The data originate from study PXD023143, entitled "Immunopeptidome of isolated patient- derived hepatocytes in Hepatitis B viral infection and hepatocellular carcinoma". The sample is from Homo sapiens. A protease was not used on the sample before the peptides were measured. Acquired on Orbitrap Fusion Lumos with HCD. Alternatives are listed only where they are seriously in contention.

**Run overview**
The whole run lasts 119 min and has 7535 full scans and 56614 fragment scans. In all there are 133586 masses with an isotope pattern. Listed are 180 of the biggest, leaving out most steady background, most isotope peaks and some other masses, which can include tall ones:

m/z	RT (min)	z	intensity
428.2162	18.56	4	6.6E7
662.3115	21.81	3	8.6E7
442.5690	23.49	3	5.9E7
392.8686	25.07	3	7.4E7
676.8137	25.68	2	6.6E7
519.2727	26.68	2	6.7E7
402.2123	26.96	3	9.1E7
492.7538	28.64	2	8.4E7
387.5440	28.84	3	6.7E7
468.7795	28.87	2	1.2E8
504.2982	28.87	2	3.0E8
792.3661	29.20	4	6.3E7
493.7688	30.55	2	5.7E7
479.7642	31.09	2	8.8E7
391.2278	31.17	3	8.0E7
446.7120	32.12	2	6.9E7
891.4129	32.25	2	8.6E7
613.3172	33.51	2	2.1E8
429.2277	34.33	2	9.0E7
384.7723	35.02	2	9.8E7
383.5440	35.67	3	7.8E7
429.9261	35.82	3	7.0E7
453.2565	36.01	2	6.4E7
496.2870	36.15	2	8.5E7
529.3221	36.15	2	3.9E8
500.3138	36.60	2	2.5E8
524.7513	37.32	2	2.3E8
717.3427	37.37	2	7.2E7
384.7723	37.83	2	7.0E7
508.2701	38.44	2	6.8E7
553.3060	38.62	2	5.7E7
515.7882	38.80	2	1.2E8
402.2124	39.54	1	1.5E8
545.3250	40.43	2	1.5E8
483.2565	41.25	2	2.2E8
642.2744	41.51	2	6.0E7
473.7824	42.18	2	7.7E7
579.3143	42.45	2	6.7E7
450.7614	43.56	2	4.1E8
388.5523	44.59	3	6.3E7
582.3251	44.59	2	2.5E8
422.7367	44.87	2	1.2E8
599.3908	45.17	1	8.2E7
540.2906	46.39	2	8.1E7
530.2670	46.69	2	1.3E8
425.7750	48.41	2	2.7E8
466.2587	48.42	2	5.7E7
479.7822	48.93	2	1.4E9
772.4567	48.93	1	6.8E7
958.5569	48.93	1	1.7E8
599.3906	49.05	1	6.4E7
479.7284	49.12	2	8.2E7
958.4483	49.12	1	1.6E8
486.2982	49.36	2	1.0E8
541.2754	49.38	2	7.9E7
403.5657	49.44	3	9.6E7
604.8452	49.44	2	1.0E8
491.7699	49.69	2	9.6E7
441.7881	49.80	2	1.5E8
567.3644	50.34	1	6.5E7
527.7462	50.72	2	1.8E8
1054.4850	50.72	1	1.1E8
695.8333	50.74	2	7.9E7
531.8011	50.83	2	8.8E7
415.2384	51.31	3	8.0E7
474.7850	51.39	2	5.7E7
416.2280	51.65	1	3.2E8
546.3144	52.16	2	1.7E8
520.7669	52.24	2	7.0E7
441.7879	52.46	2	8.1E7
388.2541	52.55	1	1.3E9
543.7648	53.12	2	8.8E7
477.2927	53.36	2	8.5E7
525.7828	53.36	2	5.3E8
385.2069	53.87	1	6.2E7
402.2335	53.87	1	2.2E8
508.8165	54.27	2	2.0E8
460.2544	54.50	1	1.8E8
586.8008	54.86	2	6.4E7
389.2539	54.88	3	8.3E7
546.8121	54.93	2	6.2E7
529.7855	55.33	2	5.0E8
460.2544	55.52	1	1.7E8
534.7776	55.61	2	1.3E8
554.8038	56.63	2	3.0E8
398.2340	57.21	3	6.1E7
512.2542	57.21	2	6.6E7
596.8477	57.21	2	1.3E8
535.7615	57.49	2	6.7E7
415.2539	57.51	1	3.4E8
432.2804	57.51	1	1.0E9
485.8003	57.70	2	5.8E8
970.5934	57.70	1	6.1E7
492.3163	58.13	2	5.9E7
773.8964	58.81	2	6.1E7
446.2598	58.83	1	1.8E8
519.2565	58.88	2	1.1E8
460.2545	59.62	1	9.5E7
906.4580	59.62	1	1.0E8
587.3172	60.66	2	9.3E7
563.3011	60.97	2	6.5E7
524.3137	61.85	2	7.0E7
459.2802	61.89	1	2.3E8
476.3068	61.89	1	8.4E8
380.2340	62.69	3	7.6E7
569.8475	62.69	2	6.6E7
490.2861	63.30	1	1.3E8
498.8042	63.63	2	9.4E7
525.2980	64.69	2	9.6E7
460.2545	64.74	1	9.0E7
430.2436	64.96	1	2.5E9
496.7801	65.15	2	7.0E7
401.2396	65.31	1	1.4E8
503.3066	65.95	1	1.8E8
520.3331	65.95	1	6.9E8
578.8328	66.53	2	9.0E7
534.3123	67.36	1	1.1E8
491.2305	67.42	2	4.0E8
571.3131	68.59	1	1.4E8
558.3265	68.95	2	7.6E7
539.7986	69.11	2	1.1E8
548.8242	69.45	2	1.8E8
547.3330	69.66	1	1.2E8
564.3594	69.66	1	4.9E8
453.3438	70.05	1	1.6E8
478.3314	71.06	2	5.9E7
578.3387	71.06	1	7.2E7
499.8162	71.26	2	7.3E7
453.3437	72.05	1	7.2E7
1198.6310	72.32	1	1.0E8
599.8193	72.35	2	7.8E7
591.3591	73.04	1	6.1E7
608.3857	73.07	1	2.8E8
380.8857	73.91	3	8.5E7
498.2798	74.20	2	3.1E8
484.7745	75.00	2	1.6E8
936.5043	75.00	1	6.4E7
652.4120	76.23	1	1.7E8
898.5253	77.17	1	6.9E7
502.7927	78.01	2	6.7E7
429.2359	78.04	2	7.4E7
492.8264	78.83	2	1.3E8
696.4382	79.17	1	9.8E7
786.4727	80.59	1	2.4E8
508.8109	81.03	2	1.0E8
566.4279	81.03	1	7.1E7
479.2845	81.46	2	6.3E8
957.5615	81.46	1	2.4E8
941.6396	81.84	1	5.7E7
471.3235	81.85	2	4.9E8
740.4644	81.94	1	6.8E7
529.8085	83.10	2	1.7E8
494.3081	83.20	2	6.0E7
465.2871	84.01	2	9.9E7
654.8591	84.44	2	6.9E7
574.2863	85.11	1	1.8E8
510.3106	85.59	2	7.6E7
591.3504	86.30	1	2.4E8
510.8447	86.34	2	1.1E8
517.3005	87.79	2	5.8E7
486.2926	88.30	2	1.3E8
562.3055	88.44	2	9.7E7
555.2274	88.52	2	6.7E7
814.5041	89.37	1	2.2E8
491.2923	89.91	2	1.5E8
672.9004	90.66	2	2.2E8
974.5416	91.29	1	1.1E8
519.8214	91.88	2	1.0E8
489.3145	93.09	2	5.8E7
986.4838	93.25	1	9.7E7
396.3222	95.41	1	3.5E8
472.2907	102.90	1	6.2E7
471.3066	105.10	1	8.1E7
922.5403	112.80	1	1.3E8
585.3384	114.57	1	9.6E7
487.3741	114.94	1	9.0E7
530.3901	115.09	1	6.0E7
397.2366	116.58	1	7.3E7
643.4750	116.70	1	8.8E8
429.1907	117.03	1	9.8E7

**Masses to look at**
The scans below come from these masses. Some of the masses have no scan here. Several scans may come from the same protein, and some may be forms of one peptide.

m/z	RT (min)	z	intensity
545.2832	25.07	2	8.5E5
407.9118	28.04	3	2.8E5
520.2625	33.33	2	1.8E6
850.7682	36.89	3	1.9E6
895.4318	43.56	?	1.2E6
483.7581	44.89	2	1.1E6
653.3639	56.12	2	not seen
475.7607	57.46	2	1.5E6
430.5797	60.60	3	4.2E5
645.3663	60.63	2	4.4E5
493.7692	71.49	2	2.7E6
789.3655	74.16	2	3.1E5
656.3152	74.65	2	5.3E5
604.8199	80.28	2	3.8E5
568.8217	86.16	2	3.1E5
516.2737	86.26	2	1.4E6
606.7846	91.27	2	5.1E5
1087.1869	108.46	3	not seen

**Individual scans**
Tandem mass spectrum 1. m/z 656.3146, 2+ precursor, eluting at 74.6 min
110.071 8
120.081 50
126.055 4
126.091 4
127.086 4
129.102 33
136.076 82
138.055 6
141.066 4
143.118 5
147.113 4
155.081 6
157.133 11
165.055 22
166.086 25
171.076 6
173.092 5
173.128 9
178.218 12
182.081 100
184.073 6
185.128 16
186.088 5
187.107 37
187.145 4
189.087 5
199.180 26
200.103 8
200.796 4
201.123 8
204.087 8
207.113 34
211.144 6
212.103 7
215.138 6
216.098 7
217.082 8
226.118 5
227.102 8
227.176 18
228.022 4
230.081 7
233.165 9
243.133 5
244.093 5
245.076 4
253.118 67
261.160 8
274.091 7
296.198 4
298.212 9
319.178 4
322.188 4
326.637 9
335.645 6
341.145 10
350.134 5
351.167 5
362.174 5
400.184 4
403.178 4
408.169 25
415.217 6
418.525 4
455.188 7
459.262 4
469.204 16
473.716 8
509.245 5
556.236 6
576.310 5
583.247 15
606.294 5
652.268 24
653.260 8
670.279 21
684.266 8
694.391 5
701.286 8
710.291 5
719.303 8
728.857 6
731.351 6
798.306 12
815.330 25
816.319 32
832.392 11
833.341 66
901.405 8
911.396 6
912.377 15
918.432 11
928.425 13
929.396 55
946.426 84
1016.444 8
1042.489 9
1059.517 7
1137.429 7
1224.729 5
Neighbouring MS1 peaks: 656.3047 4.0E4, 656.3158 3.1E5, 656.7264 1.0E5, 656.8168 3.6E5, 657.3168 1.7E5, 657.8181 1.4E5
Shortlist: {"NPENQSYLIAY": "very strong"}
Source protein: Wings apart-like protein homolog (WAPL, Q7Z5K2)
Marked peaks: 136.076: Imm-Y, 157.133: int IA-CO, 182.081: y1, 185.128: int IA, 199.180: int LI-CO, 212.103: b2, 216.098: int QS, 227.102: int PE, 227.176: int LI, 244.093: int EN, 253.118: y2, 298.212: int LIA, 341.145: b3, 455.188: b4, 469.204: int PENQ, 556.236: int PENQS, 583.247: b5, 652.268: b6-H2O, 670.279: b6, 719.303: int PENQSY, 815.330: b7-H2O, 816.319: b7-NH3, 833.341: b7, 918.432: a8, 929.396: b8-NH3, 946.426: b8, 1042.489: b9-NH3, 1059.517: b9

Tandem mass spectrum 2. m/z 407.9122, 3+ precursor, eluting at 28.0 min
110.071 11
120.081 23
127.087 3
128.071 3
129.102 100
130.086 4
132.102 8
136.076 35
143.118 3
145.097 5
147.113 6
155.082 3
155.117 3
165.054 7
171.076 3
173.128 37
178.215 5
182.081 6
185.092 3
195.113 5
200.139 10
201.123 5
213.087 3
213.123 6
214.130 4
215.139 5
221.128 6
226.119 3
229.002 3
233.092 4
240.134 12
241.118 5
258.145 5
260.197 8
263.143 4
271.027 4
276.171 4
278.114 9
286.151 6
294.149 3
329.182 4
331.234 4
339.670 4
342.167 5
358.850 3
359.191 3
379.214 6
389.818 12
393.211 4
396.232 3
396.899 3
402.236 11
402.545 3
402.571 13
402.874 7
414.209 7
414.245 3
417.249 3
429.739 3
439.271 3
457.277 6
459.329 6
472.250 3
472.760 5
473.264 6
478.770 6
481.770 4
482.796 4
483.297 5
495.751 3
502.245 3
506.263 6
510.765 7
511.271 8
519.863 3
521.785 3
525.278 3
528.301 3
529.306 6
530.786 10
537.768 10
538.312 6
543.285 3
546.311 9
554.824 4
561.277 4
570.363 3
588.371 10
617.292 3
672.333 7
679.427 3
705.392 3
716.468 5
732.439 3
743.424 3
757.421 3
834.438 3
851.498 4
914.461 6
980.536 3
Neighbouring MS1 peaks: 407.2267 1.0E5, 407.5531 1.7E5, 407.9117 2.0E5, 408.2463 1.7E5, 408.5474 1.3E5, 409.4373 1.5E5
Shortlist: {"KETFKEKAKL": "very strong"}
Source protein: Peroxisomal trans-2-enoyl-CoA reductase (PECR, Q9BY49)
Marked peaks: 120.081: Imm-F, 132.102: y1, 240.134: b2-H2O, 241.118: b2-NH3, 258.145: b2, 260.197: y2, 329.182: int EKA, 331.234: y3, 342.167: b3-NH3, 359.191: b3, 402.236: precursor-NH3 3+, 402.571: precursor-NH3 3+ isotope, 457.277: int KEKA, 459.329: y4, 472.760: b8-H2O 2+, 481.770: b8 2+, 482.796: y8 2+, 506.263: b4, 538.312: y9-H2O 2+, 570.363: y5-H2O, 588.371: y5, 716.468: y6
Apparently also in the isolation window: REKEEIEKY/3 at m/z 408.55, with 182.081: y1, 286.151: b2, 414.245: b3, 543.285: b4, 672.333: b5, 914.461: b7

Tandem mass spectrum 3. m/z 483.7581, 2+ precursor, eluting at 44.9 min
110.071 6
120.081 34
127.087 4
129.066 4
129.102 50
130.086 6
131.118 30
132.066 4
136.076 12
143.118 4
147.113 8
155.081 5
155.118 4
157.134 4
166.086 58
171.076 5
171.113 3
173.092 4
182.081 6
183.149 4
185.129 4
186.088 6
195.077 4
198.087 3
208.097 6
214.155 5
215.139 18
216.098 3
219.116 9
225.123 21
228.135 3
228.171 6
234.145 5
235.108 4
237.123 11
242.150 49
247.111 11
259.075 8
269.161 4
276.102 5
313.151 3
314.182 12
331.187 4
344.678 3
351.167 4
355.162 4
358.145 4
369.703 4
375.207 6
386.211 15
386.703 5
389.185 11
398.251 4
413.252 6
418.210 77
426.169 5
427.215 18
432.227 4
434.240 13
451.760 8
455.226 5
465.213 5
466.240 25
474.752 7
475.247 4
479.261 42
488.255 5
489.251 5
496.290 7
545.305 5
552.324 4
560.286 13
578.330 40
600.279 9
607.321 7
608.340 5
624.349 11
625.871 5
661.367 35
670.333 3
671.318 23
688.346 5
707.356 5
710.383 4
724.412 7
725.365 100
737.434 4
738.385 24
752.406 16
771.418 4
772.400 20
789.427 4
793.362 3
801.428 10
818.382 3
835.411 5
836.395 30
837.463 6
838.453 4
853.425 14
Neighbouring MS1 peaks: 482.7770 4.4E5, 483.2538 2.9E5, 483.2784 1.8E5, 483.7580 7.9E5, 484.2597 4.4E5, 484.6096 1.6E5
Shortlist: {"IQM[Oxidation]VKGGAF": "very strong"}
Source protein: EH domain-containing protein 3 (EHD3, Q9NZN3)
Marked peaks: 120.081: Imm-F, 166.086: y1, 186.088: int GGA, 214.155: a2, 225.123: b2-NH3, 237.123: y2, 242.150: b2, 314.182: int KGGA, 351.167: y4, 375.207: int M[Oxidation]VK, 389.185: b3, 427.215: y8 2+, 432.227: int M[Oxidation]VKG, 451.760: precursor-CH4SO 2+, 474.752: precursor-H2O 2+, 475.247: precursor-NH3 2+, 479.261: y5, 488.255: b4, 578.330: y6, 661.367: y7-CH4SO, 725.365: y7, 737.434: b8-CH4SO, 789.427: y8-CH4SO, 801.428: b8, 836.395: y8-NH3, 853.425: y8

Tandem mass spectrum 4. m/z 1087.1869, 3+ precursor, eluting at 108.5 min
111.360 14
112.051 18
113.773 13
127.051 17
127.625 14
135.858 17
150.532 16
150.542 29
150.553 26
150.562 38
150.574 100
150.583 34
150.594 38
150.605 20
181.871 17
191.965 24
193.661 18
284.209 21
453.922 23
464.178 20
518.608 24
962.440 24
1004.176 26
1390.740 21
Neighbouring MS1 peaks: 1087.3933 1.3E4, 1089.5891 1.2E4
Shortlist: unknown

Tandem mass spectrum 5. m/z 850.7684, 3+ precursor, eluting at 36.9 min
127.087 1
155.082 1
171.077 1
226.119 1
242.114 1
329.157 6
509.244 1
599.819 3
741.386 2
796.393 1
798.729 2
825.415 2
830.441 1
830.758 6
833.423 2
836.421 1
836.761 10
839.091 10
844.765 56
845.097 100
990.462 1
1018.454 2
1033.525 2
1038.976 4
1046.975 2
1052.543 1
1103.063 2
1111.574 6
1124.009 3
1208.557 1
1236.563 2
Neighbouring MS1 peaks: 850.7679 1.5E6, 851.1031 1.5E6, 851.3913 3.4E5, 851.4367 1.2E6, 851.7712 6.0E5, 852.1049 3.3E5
Shortlist: unknown

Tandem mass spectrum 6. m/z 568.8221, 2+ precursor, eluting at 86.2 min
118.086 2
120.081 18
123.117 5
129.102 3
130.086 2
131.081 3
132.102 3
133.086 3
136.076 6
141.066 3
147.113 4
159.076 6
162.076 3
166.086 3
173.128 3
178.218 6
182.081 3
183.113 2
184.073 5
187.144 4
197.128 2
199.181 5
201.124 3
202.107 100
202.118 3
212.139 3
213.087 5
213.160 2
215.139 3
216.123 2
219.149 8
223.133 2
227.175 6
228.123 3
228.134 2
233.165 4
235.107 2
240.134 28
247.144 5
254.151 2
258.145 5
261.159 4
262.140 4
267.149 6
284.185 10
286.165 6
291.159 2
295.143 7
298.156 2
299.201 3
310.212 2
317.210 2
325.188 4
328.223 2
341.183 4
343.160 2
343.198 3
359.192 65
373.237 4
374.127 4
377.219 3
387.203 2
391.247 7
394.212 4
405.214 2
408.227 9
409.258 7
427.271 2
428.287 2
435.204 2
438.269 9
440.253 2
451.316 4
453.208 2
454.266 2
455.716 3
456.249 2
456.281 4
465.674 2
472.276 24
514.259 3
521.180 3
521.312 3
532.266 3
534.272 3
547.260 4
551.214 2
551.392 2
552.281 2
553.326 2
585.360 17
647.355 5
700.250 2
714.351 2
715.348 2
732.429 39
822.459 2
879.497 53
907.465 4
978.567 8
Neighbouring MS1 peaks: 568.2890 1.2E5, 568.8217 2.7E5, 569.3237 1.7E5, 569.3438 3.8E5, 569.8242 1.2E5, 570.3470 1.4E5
Shortlist: {"GTVFFILPDK": "very strong"}
Source protein: Corticosteroid-binding globulin (SERPINA6, P08185)
Marked peaks: 120.081: Imm-F, 129.102: y1-H2O, 130.086: y1-NH3, 131.081: a2, 141.066: b2-H2O, 147.113: y1, 159.076: b2, 173.128: int TV-CO, 183.113: int TV-H2O, 199.181: int IL-CO, 201.124: int TV, 213.087: int PD, 219.149: int VF-CO, 227.175: int IL, 233.165: int FI-CO, 240.134: b3-H2O, 247.144: int VF, 258.145: b3, 261.159: int FI, 262.140: y2, 267.149: int FF-CO, 295.143: int FF, 341.183: y3-H2O, 359.192: y3, 377.219: a4, 387.203: b4-H2O, 394.212: int VFF, 405.214: b4, 408.227: int FFI, 440.253: y7 2+, 454.266: y4-H2O, 472.276: y4, 521.312: int FFIL, 534.272: b5-H2O, 552.281: b5, 585.360: y5, 647.355: b6-H2O, 732.429: y6, 879.497: y7, 978.567: y8

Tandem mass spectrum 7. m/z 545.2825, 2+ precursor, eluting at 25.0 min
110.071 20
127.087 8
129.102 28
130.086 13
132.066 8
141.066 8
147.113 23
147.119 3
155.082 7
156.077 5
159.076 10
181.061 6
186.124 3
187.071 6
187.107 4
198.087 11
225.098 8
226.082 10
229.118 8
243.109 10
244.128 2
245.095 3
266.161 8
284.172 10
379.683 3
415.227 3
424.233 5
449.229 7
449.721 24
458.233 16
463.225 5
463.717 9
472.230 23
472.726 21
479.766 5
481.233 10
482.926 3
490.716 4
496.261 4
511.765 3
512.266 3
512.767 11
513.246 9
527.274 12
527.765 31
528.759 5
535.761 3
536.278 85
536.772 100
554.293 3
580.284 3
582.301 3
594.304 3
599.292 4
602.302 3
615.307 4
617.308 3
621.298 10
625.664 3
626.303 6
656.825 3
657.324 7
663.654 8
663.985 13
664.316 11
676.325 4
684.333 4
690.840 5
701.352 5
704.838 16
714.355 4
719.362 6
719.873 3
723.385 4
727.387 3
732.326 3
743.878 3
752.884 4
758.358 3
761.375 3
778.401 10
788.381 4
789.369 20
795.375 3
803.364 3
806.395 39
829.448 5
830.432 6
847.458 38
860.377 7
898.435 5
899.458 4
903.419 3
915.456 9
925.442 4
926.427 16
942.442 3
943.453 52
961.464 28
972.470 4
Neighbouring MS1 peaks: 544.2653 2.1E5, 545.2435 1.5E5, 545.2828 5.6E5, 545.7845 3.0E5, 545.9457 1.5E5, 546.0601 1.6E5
Shortlist: {"QNPRFYHK": "strong"}
Source protein: G protein pathway suppressor 2 (GPS2, Q13227)
Marked peaks: 110.071: Imm-H, 129.102: y1-H2O, 130.086: y1-NH3, 147.113: y1, 225.098: b2-H2O, 226.082: b2-NH3, 243.109: b2, 266.161: y2-H2O, 284.172: y2, 424.233: y6 2+, 463.225: b7-H2O 2+, 463.717: b7-NH3 2+, 472.230: b7 2+, 496.261: b4, 536.278: precursor-H2O 2+, 536.772: precursor-NH3 2+, 594.304: y4, 626.303: b5-NH3, 701.352: int PRFYH, 778.401: a6, 788.381: b6-H2O, 789.369: b6-NH3, 806.395: b6, 830.432: y6-NH3, 847.458: y6, 915.456: a7, 925.442: b7-H2O, 926.427: b7-NH3, 943.453: b7

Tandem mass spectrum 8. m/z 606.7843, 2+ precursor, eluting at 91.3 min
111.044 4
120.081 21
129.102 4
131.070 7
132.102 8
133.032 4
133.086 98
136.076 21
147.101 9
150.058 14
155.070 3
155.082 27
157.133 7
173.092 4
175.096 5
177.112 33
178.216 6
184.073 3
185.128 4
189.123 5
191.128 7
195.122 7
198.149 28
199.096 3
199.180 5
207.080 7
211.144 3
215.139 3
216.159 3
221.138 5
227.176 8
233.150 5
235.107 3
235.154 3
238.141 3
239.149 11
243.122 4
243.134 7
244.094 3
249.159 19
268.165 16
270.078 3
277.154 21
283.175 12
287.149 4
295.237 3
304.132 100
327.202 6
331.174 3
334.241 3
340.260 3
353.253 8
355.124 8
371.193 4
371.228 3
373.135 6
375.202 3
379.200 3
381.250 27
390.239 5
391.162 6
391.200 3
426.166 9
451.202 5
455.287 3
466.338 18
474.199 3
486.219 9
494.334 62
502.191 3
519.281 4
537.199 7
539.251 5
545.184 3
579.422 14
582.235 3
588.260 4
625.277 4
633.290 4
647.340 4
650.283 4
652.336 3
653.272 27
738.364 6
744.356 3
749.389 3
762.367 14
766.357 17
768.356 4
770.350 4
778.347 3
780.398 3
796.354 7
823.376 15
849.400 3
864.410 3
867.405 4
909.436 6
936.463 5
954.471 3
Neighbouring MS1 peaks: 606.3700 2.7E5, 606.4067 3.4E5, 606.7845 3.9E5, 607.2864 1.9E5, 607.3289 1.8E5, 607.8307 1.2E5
Shortlist: {"YLLEQDFPGM": "very strong"}
Source protein: EH domain-containing protein 3 (EHD3, Q9NZN3) (or a close relative)
Marked peaks: 120.081: Imm-F, 136.076: Imm-Y, 150.058: y1, 207.080: y2, 249.159: a2, 277.154: b2, 304.132: y3, 355.124: int EQD-H2O, 371.193: int LEQ, 373.135: int EQD, 390.239: b3, 391.162: int QDF, 451.202: y4, 486.219: int LEQD, 519.281: b4, 647.340: b5, 744.356: b6-H2O, 762.367: b6, 909.436: b7

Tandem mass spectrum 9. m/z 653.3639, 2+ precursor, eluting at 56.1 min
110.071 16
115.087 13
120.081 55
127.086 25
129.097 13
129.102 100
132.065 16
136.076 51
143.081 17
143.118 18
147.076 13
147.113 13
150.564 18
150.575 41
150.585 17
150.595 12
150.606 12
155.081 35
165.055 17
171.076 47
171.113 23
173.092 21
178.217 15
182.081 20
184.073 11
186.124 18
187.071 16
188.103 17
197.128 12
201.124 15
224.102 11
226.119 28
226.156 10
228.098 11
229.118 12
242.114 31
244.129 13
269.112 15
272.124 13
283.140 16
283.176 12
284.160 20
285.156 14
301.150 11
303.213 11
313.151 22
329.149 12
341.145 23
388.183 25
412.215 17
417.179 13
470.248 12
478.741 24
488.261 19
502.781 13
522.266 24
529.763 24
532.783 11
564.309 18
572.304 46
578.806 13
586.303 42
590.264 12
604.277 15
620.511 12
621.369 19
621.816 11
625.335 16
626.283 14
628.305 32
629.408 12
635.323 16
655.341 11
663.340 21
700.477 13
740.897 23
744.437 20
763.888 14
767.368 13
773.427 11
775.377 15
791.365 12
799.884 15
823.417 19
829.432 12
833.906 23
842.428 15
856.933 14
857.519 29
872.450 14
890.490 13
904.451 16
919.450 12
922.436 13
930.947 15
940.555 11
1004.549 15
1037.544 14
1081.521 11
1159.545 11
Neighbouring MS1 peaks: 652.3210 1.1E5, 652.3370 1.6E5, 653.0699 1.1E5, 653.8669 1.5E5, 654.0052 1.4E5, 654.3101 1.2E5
Shortlist: {"STIM[Oxidation]LDNIVRK": "strong"}
Source protein: Transcription intermediary factor 1-alpha (TRIM24, O15164)
Marked peaks: 129.102: y1-H2O, 147.113: y1, 171.076: b2-H2O, 284.160: b3-H2O, 303.213: y2, 502.781: y8 2+, 629.408: y5, 744.437: y6, 791.365: b7, 857.519: y7, 904.451: b8, 940.555: y8-CH4SO, 1004.549: y8

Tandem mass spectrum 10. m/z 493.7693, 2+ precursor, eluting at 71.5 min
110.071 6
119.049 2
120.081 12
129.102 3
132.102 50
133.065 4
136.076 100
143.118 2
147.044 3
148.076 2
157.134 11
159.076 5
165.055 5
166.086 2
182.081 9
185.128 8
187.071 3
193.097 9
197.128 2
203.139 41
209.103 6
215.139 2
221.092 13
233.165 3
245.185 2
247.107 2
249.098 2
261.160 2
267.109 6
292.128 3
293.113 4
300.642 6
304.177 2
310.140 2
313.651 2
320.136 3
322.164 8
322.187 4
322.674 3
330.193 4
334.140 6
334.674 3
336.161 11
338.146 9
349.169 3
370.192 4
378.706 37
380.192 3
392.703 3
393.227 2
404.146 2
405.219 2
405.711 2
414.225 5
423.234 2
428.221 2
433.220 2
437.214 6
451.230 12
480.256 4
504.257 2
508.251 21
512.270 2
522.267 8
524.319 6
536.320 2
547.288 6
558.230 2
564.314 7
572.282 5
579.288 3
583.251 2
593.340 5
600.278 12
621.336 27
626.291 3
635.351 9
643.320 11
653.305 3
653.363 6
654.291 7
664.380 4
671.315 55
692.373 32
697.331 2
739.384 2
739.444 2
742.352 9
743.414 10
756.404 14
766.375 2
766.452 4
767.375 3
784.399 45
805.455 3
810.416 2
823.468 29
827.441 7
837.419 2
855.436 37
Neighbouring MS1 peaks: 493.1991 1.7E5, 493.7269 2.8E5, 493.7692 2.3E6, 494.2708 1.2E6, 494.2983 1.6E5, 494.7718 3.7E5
Shortlist: {"YGIEHALAL": "very strong"}
Source protein: General transcription factor IIE subunit 1 (GTF2E1, P29083)
Marked peaks: 110.071: Imm-H, 132.102: y1, 136.076: Imm-Y, 185.128: y2-H2O, 193.097: a2, 203.139: y2, 209.103: int HA, 221.092: b2, 249.098: int EH-H2O, 267.109: int EH, 300.642: b5 2+, 320.136: int EHA-H2O, 322.187: int HAL, 336.161: b6 2+, 338.146: int EHA, 380.192: int IEH, 392.703: b7 2+, 393.227: int HALA, 428.221: b8 2+, 437.214: int GIEH, 451.230: int IEHA, 524.319: y5, 572.282: a5, 600.278: b5, 635.351: y6-H2O, 643.320: a6, 653.305: b6-H2O, 653.363: y6, 671.315: b6, 756.404: a7, 766.452: y7, 784.399: b7, 805.455: y8-H2O, 823.468: y8, 827.441: a8, 837.419: b8-H2O, 855.436: b8

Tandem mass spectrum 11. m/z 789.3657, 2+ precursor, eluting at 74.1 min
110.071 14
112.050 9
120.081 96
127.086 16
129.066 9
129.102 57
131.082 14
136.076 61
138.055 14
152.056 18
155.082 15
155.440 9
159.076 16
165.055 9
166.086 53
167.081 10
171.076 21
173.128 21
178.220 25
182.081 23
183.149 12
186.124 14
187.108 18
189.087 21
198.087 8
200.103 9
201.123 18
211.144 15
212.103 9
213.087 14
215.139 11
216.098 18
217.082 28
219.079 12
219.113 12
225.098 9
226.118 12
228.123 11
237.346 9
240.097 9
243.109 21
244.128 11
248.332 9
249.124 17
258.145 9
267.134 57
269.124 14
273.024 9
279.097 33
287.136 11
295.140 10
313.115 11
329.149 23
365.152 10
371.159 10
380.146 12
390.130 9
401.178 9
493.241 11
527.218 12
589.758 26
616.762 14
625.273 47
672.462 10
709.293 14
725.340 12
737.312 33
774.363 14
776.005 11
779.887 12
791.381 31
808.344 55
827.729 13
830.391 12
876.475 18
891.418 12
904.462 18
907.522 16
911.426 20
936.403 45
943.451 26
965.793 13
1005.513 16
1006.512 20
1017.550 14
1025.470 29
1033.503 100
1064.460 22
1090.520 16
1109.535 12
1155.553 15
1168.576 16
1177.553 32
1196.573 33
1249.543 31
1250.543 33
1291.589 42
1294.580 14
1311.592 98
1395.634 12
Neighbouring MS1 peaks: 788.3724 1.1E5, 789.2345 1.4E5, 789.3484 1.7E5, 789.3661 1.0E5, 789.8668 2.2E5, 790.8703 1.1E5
Shortlist: {"ASQNSFRIEYDTF": "very strong"}
Source protein: Fumarate hydratase, mitochondrial (FH, P07954)
Marked peaks: 120.081: Imm-F, 131.082: a2, 136.076: Imm-Y, 159.076: b2, 166.086: y1, 249.124: y2-H2O, 267.134: y2, 269.124: b3-H2O, 287.136: b3, 380.146: int YDT, 401.178: b4, 527.218: y4-H2O, 791.381: b7, 904.462: b8, 943.451: y7, 1005.513: a9, 1006.512: a9 isotope, 1033.503: b9, 1090.520: y8, 1168.576: a10, 1177.553: y9, 1196.573: b10, 1291.589: y10, 1294.580: b11-NH3, 1311.592: b11

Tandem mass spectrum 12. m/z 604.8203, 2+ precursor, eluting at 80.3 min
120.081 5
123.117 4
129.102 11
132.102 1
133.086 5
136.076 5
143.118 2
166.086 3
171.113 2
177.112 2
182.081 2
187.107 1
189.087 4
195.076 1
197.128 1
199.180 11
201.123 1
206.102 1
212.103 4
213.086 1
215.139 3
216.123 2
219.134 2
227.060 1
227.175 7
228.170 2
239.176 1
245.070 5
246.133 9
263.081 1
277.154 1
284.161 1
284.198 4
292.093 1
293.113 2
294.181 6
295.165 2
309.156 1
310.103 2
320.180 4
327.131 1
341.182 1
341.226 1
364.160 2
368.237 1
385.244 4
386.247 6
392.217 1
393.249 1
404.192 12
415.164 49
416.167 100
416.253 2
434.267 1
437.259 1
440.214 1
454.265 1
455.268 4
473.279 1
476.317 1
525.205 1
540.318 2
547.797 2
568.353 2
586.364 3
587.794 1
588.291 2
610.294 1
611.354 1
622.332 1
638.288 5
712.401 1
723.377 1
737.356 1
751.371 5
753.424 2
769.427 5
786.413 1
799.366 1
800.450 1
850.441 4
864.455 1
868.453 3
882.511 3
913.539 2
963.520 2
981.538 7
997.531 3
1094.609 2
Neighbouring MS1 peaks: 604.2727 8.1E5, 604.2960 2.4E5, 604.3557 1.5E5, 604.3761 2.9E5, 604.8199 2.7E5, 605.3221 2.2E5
Shortlist: {"NPDLGTAFVKF": "strong"}
Source protein: Arf-GAP with SH3 domain, ANK repeat and PH domain-containing protein 1 (ASAP1, Q9ULH1)
Marked peaks: 120.081: Imm-F, 166.086: y1, 195.076: b2-NH3, 212.103: b2, 277.154: y2-NH3, 294.181: y2, 310.103: b3-NH3, 327.131: b3, 393.249: y3, 440.214: b4, 540.318: y4, 547.797: y10 2+, 611.354: y5, 712.401: y6, 769.427: y7, 799.366: b8-NH3, 882.511: y8, 997.531: y9

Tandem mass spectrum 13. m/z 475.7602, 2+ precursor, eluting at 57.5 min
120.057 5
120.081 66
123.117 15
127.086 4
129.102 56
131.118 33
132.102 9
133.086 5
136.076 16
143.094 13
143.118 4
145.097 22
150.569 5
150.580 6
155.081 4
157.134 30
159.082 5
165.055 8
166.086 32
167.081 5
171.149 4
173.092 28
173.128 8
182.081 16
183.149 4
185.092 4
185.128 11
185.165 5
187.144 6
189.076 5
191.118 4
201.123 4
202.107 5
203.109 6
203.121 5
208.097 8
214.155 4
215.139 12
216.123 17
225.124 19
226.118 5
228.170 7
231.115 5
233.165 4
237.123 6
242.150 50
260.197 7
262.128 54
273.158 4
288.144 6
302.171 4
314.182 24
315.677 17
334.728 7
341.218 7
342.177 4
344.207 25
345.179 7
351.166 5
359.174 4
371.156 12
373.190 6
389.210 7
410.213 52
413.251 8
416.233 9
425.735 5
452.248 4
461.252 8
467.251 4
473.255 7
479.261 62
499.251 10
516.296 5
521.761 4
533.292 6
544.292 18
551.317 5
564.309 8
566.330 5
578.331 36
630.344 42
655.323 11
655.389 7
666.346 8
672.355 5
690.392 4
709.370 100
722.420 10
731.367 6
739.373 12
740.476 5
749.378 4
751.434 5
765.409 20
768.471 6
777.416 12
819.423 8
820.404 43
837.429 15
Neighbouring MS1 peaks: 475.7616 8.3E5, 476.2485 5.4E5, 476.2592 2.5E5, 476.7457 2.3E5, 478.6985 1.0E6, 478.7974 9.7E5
Compared with scan 3, the neutral mass is about 16.00 Da lighter. Shared peaks include scan 3's b2, y1, y2, y4, y5 and y6. Moved by the same mass: that scan's b3 to 373.190, y7 to 709.370, y8 to 837.429.
Shortlist: {"IQMVKGGAF": "very strong"}
Source protein: EH domain-containing protein 3 (EHD3, Q9NZN3)
Marked peaks: 120.081: Imm-F, 166.086: y1, 214.155: a2, 225.124: b2-NH3, 237.123: y2, 242.150: b2, 314.182: int KGGA, 351.166: y4, 359.174: int QMV, 373.190: b3, 416.233: int MVKG, 467.251: precursor-NH3 2+, 479.261: y5, 578.331: y6, 709.370: y7, 820.404: y8-NH3, 837.429: y8

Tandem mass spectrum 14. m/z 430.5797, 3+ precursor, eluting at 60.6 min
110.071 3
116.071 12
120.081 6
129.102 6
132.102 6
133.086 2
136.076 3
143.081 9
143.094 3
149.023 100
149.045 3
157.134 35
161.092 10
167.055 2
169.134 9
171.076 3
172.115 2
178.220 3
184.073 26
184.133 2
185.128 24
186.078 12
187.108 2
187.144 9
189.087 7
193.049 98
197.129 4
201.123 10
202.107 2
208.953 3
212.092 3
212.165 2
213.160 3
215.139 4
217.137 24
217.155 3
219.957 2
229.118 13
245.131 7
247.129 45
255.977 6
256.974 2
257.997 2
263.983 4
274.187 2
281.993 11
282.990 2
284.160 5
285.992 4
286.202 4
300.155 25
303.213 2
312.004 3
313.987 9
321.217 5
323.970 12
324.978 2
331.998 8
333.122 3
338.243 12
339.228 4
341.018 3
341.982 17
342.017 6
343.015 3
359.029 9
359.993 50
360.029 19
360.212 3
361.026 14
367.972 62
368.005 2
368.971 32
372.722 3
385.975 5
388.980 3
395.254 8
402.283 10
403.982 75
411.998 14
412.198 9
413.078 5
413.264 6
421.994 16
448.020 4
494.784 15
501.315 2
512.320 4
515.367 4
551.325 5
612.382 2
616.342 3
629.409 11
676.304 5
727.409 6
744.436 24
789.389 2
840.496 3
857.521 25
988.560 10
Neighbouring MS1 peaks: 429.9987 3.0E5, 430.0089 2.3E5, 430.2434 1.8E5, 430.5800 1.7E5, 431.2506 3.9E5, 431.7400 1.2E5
Against scan 9, this peptide measures about 16.00 Da lighter. The peaks in common include scan 9's y2, y5, y6 and y7. Shifted by that mass, divided by the ion's charge: that scan's y8 to 988.560, y8 2+ to 494.784.
Shortlist: {"STIMLDNIVRK": "strong"}
Source protein: Transcription intermediary factor 1-alpha (TRIM24, O15164)
Marked peaks: 129.102: y1-H2O, 161.092: a2, 171.076: b2-H2O, 189.087: b2, 284.160: b3-H2O, 303.213: y2, 372.722: y6 2+, 402.283: y3, 494.784: y8 2+, 515.367: y4, 551.325: y9 2+, 612.382: y5-NH3, 629.409: y5, 727.409: y6-NH3, 744.436: y6, 840.496: y7-NH3, 857.521: y7, 988.560: y8

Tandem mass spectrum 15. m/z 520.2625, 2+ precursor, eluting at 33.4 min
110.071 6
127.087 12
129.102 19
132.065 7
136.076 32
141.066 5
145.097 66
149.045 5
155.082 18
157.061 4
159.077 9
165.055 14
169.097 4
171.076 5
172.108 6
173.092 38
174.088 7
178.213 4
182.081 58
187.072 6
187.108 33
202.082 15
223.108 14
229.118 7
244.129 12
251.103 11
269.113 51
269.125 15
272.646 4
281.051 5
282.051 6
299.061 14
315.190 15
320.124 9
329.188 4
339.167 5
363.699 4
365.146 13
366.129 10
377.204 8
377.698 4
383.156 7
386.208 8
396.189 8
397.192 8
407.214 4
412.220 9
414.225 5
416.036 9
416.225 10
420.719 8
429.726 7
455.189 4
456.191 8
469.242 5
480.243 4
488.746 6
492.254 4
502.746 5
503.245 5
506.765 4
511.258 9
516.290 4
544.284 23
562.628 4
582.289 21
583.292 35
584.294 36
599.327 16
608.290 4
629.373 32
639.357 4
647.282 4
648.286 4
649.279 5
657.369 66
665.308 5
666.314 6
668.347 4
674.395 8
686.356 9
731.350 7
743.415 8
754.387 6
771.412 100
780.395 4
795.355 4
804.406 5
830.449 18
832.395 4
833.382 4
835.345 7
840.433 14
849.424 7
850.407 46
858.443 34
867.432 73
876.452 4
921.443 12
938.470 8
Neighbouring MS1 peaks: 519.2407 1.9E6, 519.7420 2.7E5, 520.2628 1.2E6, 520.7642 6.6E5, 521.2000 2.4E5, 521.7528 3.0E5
Shortlist: {"TASRQINSY": "very strong"}
Source protein: Corticosteroid-binding globulin (SERPINA6, P08185)
Marked peaks: 136.076: Imm-Y, 141.066: int AS-H2O, 145.097: a2, 155.082: b2-H2O, 159.077: int AS, 173.092: b2, 174.088: int NS-CO, 182.081: y1, 202.082: int NS, 251.103: y2-H2O, 269.113: y2, 272.646: b5 2+, 329.188: b6 2+, 365.146: y3-H2O, 366.129: y3-NH3, 377.204: b7-H2O 2+, 377.698: b7-NH3 2+, 383.156: y3, 386.208: b7 2+, 416.225: b4, 420.719: b8-H2O 2+, 429.726: b8 2+, 511.258: precursor-H2O 2+, 516.290: a5, 544.284: b5, 629.373: a6, 639.357: b6-H2O, 657.369: b6, 743.415: a7, 754.387: b7-NH3, 771.412: b7, 780.395: y6, 830.449: a8, 840.433: b8-H2O, 849.424: y7-H2O, 850.407: y7-NH3, 858.443: b8, 867.432: y7, 921.443: y8-NH3, 938.470: y8

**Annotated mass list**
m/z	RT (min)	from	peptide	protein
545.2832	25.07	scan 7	QNPRFYHK	GPS2
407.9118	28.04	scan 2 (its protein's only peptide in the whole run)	KETFKEKAKL	PECR (rests on one peptide)
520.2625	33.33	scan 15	TASRQINSY	SERPINA6
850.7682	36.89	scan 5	no label	-
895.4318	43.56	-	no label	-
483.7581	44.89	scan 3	IQM[Oxidation]VKGGAF	EHD3
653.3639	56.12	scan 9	STIM[Oxidation]LDNIVRK	TRIM24
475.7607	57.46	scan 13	IQMVKGGAF	EHD3
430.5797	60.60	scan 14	STIMLDNIVRK	TRIM24
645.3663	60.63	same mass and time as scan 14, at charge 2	STIMLDNIVRK	TRIM24
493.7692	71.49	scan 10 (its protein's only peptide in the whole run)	YGIEHALAL	GTF2E1 (rests on one peptide)
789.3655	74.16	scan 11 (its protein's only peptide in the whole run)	ASQNSFRIEYDTF	FH (rests on one peptide)
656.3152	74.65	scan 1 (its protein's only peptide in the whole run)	NPENQSYLIAY	WAPL (rests on one peptide)
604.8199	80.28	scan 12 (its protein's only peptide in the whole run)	NPDLGTAFVKF	ASAP1 (rests on one peptide)
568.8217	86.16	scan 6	GTVFFILPDK	SERPINA6
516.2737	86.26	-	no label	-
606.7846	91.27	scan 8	YLLEQDFPGM	EHD3 (or a close relative)
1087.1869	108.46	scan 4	no label	-

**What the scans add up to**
- Scans 3, 8 and 13: 2 peptides of EH domain-containing protein 3 (EHD3, Q9NZN3). These scans cover residues 77-86 and 406-414 of its 535 residues. 1 of the peptides could also come from a close relative.
- Scans 6 and 15: 2 peptides of Corticosteroid-binding globulin (SERPINA6, P08185). These scans cover residues 165-173 and 261-270 of its 405 residues.